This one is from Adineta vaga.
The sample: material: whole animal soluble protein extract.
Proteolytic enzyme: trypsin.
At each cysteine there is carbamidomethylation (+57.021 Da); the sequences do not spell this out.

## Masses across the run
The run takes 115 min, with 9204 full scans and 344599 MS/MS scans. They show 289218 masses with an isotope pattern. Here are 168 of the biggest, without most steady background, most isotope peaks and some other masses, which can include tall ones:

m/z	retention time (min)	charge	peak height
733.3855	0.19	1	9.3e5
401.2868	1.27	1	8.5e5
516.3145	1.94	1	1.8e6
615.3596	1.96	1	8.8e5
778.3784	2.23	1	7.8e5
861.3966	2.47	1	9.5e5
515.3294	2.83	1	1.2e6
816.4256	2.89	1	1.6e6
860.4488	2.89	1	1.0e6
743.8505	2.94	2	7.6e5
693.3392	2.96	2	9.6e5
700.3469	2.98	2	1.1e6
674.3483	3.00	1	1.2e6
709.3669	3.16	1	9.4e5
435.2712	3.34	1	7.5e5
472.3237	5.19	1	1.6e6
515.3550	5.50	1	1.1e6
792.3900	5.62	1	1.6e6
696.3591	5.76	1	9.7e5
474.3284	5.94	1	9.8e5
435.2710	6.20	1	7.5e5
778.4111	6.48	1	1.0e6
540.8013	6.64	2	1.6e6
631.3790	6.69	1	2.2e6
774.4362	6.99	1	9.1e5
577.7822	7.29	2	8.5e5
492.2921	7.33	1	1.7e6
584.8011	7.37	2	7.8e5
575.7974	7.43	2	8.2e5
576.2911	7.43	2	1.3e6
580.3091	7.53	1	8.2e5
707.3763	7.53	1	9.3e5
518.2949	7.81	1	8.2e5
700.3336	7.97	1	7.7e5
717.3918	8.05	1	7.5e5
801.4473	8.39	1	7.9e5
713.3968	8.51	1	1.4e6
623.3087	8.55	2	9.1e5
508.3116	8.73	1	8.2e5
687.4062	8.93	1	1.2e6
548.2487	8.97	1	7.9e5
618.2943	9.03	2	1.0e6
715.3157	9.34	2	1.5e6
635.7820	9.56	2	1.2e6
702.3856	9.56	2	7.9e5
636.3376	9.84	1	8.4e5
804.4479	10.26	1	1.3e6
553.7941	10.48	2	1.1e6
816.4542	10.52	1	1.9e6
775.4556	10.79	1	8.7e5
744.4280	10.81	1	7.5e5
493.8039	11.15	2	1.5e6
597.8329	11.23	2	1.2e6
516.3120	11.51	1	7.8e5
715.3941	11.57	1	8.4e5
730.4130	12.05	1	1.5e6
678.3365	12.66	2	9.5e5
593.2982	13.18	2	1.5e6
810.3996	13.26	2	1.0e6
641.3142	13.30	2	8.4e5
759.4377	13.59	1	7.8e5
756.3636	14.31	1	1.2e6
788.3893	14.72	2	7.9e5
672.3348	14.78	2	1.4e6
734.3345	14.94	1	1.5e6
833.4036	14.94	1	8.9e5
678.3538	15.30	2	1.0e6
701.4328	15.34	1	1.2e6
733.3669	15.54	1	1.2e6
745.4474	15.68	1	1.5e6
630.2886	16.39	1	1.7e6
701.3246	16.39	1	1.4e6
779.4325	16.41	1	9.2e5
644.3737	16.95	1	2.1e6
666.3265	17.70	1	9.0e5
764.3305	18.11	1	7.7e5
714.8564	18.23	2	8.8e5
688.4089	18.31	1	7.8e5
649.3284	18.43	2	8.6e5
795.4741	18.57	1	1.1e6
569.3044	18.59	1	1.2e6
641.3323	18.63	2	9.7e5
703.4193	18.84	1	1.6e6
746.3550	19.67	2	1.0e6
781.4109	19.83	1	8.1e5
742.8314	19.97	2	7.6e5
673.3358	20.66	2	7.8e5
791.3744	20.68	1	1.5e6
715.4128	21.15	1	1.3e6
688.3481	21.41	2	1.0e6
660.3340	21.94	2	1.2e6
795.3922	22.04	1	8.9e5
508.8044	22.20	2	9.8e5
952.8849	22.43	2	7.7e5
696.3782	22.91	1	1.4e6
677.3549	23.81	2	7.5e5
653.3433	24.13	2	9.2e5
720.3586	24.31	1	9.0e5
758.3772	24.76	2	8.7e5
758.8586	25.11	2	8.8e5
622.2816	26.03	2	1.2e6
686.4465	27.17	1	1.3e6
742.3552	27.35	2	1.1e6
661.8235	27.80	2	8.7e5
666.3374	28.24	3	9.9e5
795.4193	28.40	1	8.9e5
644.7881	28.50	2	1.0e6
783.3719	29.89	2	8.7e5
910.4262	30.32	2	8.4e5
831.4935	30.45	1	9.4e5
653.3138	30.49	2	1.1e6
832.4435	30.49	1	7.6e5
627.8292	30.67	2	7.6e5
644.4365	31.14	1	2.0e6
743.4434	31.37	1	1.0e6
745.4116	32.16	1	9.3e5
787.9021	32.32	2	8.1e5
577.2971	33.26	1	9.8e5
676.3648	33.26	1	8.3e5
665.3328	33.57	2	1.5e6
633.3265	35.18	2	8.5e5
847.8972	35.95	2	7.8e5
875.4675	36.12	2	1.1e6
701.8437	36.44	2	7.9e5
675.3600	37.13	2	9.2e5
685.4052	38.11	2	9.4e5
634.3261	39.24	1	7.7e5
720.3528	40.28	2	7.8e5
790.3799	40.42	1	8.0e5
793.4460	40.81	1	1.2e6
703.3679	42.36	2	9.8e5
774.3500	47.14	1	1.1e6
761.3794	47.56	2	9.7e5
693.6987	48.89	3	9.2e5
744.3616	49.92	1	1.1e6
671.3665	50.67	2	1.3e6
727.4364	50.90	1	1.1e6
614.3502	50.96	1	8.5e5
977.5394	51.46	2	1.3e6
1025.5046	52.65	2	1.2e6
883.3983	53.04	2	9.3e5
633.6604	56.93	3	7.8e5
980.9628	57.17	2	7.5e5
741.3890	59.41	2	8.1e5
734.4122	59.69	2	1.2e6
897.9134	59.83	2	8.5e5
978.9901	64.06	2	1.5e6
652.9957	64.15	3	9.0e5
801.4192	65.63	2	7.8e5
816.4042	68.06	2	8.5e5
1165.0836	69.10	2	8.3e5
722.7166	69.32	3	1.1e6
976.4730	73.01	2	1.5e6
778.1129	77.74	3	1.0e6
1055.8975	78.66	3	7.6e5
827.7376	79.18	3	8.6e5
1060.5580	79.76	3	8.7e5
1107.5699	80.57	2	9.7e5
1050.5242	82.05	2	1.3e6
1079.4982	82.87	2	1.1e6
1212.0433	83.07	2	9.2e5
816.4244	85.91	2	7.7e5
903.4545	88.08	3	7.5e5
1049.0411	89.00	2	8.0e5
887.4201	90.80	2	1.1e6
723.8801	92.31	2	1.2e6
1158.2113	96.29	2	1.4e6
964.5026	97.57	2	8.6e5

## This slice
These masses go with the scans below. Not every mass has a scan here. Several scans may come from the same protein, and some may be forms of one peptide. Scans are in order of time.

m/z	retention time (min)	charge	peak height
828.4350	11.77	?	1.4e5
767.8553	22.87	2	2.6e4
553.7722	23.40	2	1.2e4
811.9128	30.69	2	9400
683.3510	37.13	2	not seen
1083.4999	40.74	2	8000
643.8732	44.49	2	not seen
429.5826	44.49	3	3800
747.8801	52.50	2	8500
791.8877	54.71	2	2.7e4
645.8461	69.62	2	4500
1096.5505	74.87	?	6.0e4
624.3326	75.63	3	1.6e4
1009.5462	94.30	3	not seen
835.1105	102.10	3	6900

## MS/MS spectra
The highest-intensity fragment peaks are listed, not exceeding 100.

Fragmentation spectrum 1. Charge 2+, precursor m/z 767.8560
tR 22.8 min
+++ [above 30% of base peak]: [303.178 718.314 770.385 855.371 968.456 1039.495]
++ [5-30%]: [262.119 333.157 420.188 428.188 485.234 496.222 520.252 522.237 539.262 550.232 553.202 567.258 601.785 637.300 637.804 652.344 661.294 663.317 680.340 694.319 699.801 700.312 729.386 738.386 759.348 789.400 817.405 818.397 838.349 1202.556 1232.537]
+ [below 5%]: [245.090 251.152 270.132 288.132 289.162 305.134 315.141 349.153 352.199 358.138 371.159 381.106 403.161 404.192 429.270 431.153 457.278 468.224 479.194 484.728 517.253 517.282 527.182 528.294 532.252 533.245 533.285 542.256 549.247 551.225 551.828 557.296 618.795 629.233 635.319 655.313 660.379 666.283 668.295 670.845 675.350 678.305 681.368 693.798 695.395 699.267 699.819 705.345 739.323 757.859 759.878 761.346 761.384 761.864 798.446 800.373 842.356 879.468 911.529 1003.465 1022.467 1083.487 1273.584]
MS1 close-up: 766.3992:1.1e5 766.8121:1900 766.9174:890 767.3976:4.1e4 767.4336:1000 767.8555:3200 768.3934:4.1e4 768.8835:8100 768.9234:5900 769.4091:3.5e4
Peak identities: 855.37 y7, 718.31 y6, 1039.50 y9, 303.18 y2, 968.46 y8, 333.16 b3, 567.26 b5, 759.35 p-NH3²⁺, 817.41 b7, 637.80 y11²⁺ iso1, 637.30 y11²⁺, 539.26 a5, 550.23 b5-NH3, 694.32 y12²⁺, 1232.54 b11, 601.79 y10²⁺, 262.12 b2, 496.22 b4, 428.19 y7²⁺, 652.34 a6, 680.34 b6, 661.29 y5, 520.25 y9²⁺, 1202.56 y10, 838.35 y7-NH3, 420.19 internal NAYA, 663.32 b6-NH3, 1273.58 y11, 549.25 b5-H2O, 484.73 y8²⁺, 1003.47 b9, 349.15 internal NAY, 315.14 b3-H2O, 245.09 b2-NH3, 1022.47 y9-NH3, 800.37 b7-NH3, 479.19 b4-NH3, 251.15 internal IH, 468.22 a4, 532.25 y4, 358.14 internal NDQ
Best candidate: FNAYAIHGENDQR
Est. probability: 0.99

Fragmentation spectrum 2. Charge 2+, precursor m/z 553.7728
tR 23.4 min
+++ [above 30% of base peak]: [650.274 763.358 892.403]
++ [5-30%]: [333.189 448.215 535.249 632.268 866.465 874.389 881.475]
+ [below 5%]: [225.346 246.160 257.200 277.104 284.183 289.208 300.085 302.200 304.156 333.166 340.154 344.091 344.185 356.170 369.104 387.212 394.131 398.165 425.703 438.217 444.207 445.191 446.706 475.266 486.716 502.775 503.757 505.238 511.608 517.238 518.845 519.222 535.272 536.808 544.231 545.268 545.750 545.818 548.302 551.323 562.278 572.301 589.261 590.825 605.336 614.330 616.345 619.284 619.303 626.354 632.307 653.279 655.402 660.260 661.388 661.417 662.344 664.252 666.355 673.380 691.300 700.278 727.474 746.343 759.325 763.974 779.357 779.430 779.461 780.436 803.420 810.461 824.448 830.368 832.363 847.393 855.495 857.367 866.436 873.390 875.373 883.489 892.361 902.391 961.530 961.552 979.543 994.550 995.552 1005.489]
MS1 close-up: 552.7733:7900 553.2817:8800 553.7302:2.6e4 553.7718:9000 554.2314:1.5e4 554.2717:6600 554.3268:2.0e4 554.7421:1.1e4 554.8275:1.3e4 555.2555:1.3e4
Peak identities: 892.40 y8, 763.36 y7, 650.27 y6, 874.39 y8-H2O, 333.19 y3, 448.22 y4, 632.27 y6-H2O, 875.37 y8-NH3, 344.19 b3, 1005.49 y9, 746.34 y7-NH3, 445.19 internal EISD, 446.71 y8²⁺
Best candidate: TLEISDDTGR
Est. probability: 0.65
Close rivals: TLEIDSDTGR - 0.25
Likely interfering peptide: ILGYIESGKK/2 at m/z 554.33, with 548.30 y5, 661.39 y6, 824.45 y7, 881.48 y8

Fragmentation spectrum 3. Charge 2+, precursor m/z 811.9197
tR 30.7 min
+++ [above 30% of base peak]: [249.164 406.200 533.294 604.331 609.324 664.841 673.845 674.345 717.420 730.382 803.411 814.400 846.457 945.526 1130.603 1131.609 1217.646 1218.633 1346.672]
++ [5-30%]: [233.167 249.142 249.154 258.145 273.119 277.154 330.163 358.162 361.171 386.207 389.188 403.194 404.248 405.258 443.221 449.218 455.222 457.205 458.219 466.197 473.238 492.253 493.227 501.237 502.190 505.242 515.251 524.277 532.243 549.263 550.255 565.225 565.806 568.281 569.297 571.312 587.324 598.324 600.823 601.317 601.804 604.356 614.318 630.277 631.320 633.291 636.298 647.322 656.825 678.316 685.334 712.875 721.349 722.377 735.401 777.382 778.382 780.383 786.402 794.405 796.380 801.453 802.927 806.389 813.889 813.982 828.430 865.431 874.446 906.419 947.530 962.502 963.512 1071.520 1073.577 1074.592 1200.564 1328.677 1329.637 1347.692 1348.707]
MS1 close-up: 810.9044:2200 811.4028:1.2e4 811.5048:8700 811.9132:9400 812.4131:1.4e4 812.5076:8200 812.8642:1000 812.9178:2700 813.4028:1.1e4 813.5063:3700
Peak identities: 846.46 y7, 674.35 b12²⁺, 673.85 y12²⁺, 945.53 y8, 1217.65 y11, 604.33 y5, 717.42 y6, 249.16 a2, 1346.67 y12, 1131.61 y10 iso1, 609.32 y11²⁺, 533.29 y4, 664.84 y12-H2O²⁺, 1130.60 y10, 730.38 y13²⁺, 803.41 p-NH3²⁺, 406.20 b3, 678.32 b6, 404.25 y3, 906.42 b8, 277.15 b2, 273.12 internal SGQ, 258.15 y2-H2O, 1348.71 b12 iso1, 565.81 y10²⁺, 777.38 b7, 493.23 b4, 1347.69 b12, 1328.68 y12-H2O, 1073.58 y9, 828.43 y7-H2O, 802.93 p-H2O²⁺, 1329.64 y12-NH3, 532.24 b5-H2O, 550.26 b5
Best candidate: YLESGQVELAEKEK
Est. probability: 0.99

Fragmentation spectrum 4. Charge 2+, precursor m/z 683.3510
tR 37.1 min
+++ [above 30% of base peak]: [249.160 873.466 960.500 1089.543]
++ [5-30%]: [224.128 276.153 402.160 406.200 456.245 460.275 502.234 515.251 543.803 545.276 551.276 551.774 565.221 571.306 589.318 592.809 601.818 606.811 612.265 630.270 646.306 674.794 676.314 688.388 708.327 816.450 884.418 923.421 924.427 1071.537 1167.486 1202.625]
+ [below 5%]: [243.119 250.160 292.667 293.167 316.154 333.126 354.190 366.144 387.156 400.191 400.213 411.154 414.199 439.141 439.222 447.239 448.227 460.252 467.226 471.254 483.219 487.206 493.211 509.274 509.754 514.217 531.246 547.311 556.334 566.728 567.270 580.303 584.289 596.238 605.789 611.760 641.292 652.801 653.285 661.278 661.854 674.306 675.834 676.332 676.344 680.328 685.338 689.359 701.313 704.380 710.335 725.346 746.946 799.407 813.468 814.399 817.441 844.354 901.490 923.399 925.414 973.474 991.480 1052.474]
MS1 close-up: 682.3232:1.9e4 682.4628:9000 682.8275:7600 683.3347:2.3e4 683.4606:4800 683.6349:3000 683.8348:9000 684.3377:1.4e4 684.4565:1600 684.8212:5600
Relative to scan 3, this peptide measures about 257.14 Da lighter. Shared peaks include scan 3's b3. Shifted by that mass: scan 3's y4 to 276.15 (y2 here), y6 to 460.28 (y4 here), y7 to 589.32 (y5 here), y8 to 688.39 (y6 here), y9 to 816.45 (y7 here).
Peak identities: 1089.54 y10, 960.50 y9, 873.47 y8, 249.16 a2, 589.32 y5, 406.20 b3, 816.45 y7, 601.82 y11²⁺, 688.39 y6, 1071.54 y10-H2O, 276.15 y2, 592.81 y11-H2O²⁺, 460.28 y4, 1202.63 y11, 571.31 y5-H2O, 545.28 y10²⁺, 402.16 internal ESGQ, 414.20 internal GQVE, 400.21 y7-NH3²⁺, 661.28 b6-NH3
Best candidate: YLESGQVELAEK
Est. probability: 0.99

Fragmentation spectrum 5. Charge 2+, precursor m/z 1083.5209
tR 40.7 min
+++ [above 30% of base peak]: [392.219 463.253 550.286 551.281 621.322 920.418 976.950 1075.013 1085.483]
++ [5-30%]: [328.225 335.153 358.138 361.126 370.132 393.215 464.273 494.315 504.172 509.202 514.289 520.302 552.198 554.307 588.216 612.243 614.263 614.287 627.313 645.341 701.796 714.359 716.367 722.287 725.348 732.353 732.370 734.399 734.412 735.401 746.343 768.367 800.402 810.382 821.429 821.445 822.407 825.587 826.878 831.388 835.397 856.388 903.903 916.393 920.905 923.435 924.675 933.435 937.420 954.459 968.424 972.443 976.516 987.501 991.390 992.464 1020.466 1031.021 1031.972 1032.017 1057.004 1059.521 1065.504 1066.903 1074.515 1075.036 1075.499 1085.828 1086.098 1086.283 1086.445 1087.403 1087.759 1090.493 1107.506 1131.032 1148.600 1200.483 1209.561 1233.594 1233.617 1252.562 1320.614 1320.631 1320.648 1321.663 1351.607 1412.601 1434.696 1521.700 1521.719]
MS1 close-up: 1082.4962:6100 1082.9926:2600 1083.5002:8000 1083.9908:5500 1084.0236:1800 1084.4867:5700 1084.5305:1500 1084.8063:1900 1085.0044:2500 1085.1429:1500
Peak identities: 1075.01 p-NH3²⁺, 621.32 y7, 550.29 y6, 463.25 y5, 392.22 y4, 1074.52 p-H2O²⁺, 627.31 b6-H2O, 933.44 b9, 514.29 b5, 1107.51 b11, 916.39 b9-NH3, 821.43 y9, 1521.72 y16, 714.36 b7-H2O, 826.88 y17²⁺, 328.23 b3, 1020.47 b10, 1320.63 y14, 732.35 b7, 734.40 y8, 1090.49 b11-NH3, 1434.70 y15, 1233.62 y13
Best candidate: TLLGEMSNSSSTHSLASAGTSK
Est. probability: 0.99

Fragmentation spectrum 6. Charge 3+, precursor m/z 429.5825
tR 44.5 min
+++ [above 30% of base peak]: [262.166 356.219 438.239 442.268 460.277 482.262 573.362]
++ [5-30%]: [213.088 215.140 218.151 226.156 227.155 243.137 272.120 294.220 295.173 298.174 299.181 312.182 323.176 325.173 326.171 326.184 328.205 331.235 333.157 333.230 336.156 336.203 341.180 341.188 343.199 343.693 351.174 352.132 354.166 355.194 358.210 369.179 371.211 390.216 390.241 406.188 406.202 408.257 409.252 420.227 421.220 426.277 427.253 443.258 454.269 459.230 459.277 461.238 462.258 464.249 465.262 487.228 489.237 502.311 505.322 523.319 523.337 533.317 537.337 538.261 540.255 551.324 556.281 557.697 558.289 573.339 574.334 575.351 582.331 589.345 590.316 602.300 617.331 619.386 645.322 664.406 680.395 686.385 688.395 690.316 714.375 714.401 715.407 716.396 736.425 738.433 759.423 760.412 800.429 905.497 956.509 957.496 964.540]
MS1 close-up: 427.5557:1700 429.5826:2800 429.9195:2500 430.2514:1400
Peak identities: 460.28 y4, 573.36 y5, 438.24 b4, 442.27 y4-H2O, 356.22 internal LEL, 331.24 y3, 736.43 y6, 714.38 b6, 218.15 y2, 454.27 internal KPDI, 406.20 internal YLE, 551.32 b5, 326.17 internal PDI, 226.16 b2, 420.23 b4-H2O, 964.54 y8, 956.51 b8, 489.24 internal PDIY, 533.32 b5-H2O, 686.39 a6, 390.24 internal IYL, 443.26 y4-NH3
Best candidate: PKPDIYLELAK
Est. probability: 0.99

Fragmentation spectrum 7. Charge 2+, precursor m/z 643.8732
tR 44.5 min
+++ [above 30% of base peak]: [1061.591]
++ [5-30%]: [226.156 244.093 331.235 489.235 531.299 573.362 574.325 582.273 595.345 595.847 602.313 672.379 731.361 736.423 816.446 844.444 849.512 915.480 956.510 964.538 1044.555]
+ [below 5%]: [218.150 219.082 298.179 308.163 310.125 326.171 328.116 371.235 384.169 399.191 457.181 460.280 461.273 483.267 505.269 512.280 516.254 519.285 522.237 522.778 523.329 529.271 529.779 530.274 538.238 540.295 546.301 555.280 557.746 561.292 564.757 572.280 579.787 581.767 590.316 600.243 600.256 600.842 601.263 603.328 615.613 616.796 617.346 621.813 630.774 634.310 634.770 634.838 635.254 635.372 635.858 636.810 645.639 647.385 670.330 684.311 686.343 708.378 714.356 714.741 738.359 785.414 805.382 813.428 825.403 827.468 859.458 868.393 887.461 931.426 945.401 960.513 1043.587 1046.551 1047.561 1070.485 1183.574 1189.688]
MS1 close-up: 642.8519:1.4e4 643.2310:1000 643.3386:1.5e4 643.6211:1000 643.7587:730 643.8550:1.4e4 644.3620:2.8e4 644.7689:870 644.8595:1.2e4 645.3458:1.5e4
Same neutral mass as scan 6, in a different charge state and at about the same time. Recurring here: that scan's b2, b8, y2, y3, y4, y5, y6 and y8.
Peak identities: 1061.59 y9, 531.30 y9²⁺, 736.42 y6, 595.85 y10²⁺ iso1, 731.36 internal PDIYLE, 595.35 y10²⁺, 849.51 y7, 489.24 internal PDIY, 573.36 y5, 964.54 y8, 226.16 b2, 956.51 b8, 331.24 y3, 1044.56 y9-NH3, 326.17 internal PDI, 519.29 internal IYLE, 460.28 y4, 827.47 b7, 1189.69 y10, 1043.59 y9-H2O, 218.15 y2, 505.27 internal DIYL
Best candidate: PKPDIYLELAK
Est. probability: 0.99

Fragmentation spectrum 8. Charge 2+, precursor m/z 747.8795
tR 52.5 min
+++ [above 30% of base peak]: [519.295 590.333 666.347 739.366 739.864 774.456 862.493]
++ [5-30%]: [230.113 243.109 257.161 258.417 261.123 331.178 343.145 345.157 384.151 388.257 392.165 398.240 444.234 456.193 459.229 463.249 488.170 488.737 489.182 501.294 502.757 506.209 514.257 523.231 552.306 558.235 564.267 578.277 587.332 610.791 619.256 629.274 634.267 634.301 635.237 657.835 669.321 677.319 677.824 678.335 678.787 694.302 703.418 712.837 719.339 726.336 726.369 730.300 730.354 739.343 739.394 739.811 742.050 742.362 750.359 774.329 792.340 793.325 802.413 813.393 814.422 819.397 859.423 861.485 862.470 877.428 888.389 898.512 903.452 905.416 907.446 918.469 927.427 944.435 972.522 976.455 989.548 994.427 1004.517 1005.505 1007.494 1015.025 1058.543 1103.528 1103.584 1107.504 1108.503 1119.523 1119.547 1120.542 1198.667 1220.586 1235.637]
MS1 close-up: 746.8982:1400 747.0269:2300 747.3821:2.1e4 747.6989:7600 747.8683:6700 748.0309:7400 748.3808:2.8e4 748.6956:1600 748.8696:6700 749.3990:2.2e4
Peak identities: 666.35 y12²⁺, 590.33 y5, 774.46 y7, 739.37 p-NH3²⁺, 519.30 y4, 862.49 y8 iso1, 861.49 y8, 976.46 b9, 989.55 y9, 1103.58 y10, 703.42 y6, 905.42 b8, 634.27 b5, 506.21 b4, 792.34 b7, 657.84 y12-NH3²⁺, 392.17 b3, 888.39 b8-NH3, 1108.50 b10 iso1, 1107.50 b10, 558.24 internal PMNQS, 877.43 a8, 257.16 y2-H2O, 243.11 b2-H2O, 261.12 b2, 343.15 internal PMN, 388.26 y3, 774.33 b7-H2O, 972.52 y9-NH3, 552.31 y10²⁺, 629.27 internal PMNQSA, 489.18 b4-NH3, 1220.59 b11
Best candidate: YPMNQSAIAMLQK
Est. probability: 0.99

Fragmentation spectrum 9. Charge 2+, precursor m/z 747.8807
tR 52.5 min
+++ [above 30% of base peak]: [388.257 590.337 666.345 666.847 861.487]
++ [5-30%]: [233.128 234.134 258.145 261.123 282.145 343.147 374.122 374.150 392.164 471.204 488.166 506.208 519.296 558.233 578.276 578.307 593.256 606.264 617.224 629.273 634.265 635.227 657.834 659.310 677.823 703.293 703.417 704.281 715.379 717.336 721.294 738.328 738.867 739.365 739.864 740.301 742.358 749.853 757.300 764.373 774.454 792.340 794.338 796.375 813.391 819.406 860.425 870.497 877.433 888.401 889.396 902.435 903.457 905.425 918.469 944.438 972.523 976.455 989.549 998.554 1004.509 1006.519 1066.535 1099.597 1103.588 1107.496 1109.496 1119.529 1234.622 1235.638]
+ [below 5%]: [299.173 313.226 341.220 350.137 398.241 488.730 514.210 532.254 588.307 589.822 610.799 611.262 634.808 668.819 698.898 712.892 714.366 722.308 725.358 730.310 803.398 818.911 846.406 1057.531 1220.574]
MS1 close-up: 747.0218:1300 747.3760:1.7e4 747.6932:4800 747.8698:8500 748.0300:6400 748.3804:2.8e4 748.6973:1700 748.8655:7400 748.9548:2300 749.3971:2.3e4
The same precursor as scan 8 and at about the same time. Shared peaks include that scan's y4, y5, y6, y7, y8, y9, y10 and y12²⁺.
Peak identities: 666.85 y12²⁺ iso1, 666.35 y12²⁺, 861.49 y8, 590.34 y5, 388.26 y3, 774.45 y7, 1103.59 y10, 1107.50 b10, 792.34 b7, 634.27 b5, 976.46 b9, 519.30 y4, 703.42 y6, 506.21 b4, 1234.62 y11, 629.27 internal PMNQSA, 261.12 b2, 989.55 y9, 739.37 p-NH3²⁺, 905.43 b8, 738.87 p-H2O²⁺, 657.83 y12-NH3²⁺, 258.15 y2-NH3, 889.40 b8-NH3 iso1, 972.52 y9-NH3, 888.40 b8-NH3, 721.29 b6, 233.13 a2, 471.20 internal PMNQ, 392.16 b3, 374.15 b3-H2O, 558.23 internal PMNQS, 703.29 b6-H2O, 1220.57 b11
Best candidate: YPMNQSAIAMLQK
Est. probability: 0.99

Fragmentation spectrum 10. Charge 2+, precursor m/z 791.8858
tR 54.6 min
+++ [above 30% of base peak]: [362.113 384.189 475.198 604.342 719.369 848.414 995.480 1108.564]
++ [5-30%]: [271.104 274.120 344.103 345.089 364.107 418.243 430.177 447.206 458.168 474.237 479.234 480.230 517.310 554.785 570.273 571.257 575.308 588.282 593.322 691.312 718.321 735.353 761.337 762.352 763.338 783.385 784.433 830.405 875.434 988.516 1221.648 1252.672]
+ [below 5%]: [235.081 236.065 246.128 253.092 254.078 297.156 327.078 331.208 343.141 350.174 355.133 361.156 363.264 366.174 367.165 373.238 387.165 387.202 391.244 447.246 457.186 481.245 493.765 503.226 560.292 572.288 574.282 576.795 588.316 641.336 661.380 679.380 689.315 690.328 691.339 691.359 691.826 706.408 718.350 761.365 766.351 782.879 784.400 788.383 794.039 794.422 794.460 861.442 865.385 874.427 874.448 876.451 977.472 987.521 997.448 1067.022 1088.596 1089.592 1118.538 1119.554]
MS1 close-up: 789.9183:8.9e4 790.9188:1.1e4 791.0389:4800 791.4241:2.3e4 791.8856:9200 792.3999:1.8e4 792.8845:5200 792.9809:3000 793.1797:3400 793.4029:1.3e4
Peak identities: 995.48 y9, 1108.56 y10, 848.41 y8, 362.11 b3, 475.20 b4, 719.37 y7, 604.34 y6, 1221.65 y11, 588.28 b5, 344.10 b3-H2O, 517.31 y5, 345.09 b3-NH3, 474.24 internal SCII, 418.24 y4, 735.35 b6, 458.17 b4-NH3, 570.27 b5-H2O, 554.79 y10²⁺, 830.41 y8-H2O, 571.26 b5-NH3, 718.32 b6-NH3, 274.12 internal CI, 457.19 b4-H2O, 691.34 y12²⁺, 977.47 y9-H2O, 331.21 y3, 343.14 internal SCI-H2O, 361.16 internal SCI, 782.88 p-H2O²⁺, 246.13 internal CI-CO
Best candidate: NSCIIFEDSVSGVR
Est. probability: 0.99

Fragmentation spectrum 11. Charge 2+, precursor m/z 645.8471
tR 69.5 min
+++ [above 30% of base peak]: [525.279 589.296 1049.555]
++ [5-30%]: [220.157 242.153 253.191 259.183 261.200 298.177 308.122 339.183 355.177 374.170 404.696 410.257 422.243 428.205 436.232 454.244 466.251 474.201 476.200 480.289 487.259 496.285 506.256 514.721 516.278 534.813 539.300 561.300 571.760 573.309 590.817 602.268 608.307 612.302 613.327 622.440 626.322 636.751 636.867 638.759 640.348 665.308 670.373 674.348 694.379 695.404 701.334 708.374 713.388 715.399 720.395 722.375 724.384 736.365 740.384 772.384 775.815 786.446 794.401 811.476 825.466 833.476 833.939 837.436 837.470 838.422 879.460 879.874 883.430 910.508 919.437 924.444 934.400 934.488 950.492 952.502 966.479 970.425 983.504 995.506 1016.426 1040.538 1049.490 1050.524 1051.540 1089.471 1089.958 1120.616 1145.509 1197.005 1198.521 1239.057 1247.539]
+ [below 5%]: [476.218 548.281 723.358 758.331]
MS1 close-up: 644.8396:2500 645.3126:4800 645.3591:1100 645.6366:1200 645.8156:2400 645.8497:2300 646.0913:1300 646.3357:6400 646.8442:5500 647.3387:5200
Peak identities: 525.28 y9²⁺, 1049.56 y9, 837.47 y7, 724.38 y6, 496.29 y4, 952.50 y8, 242.15 b3, 516.28 y9-H2O²⁺, 934.49 y8-H2O
Best candidate: LGAPDLLDSVYK
Est. probability: 0.90

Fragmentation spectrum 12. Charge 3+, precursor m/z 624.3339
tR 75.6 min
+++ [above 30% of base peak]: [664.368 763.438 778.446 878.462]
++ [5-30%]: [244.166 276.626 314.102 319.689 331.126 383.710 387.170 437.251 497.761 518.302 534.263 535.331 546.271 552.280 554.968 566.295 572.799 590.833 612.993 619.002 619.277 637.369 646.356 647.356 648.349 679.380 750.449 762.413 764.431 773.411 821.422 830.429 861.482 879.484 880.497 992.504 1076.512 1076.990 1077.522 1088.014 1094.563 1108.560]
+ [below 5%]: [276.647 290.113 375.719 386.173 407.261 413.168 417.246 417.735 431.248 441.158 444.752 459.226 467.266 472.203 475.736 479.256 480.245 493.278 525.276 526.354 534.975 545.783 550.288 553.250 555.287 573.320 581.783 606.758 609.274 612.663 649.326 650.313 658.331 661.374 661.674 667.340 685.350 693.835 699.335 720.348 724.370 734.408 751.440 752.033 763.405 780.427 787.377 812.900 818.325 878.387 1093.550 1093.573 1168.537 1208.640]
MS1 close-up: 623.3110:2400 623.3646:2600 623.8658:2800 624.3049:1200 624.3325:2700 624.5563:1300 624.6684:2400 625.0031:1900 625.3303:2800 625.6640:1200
Peak identities: -
Best candidate: no confident match

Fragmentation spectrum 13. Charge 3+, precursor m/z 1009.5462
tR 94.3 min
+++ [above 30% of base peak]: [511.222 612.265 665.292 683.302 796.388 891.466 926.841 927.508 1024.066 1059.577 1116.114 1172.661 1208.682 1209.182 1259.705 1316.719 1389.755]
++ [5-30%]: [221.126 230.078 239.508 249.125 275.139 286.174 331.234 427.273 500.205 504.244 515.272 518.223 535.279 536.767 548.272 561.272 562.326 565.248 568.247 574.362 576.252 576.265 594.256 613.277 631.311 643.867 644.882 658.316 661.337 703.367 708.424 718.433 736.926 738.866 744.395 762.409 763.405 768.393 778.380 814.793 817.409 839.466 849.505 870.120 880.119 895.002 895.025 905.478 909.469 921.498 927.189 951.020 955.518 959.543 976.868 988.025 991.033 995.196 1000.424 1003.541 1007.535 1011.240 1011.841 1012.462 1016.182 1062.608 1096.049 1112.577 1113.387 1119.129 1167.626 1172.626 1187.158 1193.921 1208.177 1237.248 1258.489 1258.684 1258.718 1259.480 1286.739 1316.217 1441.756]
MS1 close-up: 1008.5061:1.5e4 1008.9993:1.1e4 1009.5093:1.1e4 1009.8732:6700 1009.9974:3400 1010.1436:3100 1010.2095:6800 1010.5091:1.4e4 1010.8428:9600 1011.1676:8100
Peak identities: 1116.11 y20²⁺, 1059.58 y19²⁺, 1172.66 y21²⁺, 1209.18 y22²⁺ iso2, 511.22 b4, 1024.07 y18²⁺, 1208.68 y22²⁺ iso1, 643.87 y11²⁺, 959.54 y17²⁺, 249.13 b2, 909.47 b17-H2O²⁺, 1208.18 y22²⁺, 331.23 y3, 221.13 a2, 895.03 y16²⁺, 1286.74 y11, 849.51 y7, 951.02 y17-NH3²⁺
Best candidate: TFFDVALLAEEFGIGKPKPDIYLELAK isolated at M+2
Est. probability: 0.90

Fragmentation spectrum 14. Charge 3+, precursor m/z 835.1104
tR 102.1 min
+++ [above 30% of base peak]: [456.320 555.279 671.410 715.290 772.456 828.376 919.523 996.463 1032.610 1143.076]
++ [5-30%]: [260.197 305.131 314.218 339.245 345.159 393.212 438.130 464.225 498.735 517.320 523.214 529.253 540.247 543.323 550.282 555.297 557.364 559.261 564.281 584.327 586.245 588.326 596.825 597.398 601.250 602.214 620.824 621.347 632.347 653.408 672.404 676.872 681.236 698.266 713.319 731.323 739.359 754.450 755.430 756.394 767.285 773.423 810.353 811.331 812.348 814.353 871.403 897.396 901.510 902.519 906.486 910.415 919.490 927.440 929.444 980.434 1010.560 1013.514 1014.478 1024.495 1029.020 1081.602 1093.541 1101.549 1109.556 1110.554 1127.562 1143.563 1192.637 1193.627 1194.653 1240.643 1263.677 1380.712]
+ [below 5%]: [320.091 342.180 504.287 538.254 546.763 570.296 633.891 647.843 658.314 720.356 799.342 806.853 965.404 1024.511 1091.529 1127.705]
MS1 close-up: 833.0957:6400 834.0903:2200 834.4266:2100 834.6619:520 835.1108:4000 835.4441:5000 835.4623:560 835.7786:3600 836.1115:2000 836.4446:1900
Peak identities: -
Best candidate: no reliable match

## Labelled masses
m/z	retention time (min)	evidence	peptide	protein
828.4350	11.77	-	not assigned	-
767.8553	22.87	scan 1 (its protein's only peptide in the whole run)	FNAYAIHGENDQR	Uncharacterized protein (A0A814R0Y2) (rests on one peptide)
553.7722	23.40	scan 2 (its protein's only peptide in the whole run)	TLEISDDTGR (uncertain)	Uncharacterized protein (A0A818VBP6), if the peptide is right (rests on one peptide)
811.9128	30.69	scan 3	YLESGQVELAEKEK	PH domain-containing protein (A0A814E491)
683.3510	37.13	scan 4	YLESGQVELAEK	PH domain-containing protein (A0A814E491)
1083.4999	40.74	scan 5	TLLGEMSNSSSTHSLASAGTSK	TOG domain-containing protein (A0A815DZK2)
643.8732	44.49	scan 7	PKPDIYLELAK	HAD family phosphatase (A0A814RMY9)
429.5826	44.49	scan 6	PKPDIYLELAK	HAD family phosphatase (A0A814RMY9)
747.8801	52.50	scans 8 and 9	YPMNQSAIAMLQK	TOG domain-containing protein (A0A815DZK2)
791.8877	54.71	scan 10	NSCIIFEDSVSGVR	HAD family phosphatase (A0A814RMY9)
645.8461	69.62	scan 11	LGAPDLLDSVYK	TOG domain-containing protein (A0A815DZK2)
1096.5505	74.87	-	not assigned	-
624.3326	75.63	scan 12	not assigned	-
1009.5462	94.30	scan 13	TFFDVALLAEEFGIGKPKPDIYLELAK isolated at M+2	HAD family phosphatase (A0A814RMY9)
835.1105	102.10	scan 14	not assigned	-

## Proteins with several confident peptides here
- Scans 3 and 4: 2 peptides of PH domain-containing protein (EDS130_LOCUS12991, A0A814E491, Adineta ricciae). These scans cover residues 731-744 of its 800 residues.
- Scans 5, 8, 9 and 11: 3 peptides of TOG domain-containing protein (EDS130_LOCUS30810, A0A815DZK2, Adineta ricciae). These scans cover residues 538-559, 847-858 and 1236-1248 of its 1341 residues.
- Scans 6, 7, 10 and 13: 3 peptides of HAD family phosphatase (EDS130_LOCUS21797, A0A814RMY9, Adineta ricciae). These scans cover residues 132-158 and 165-178 of its 226 residues.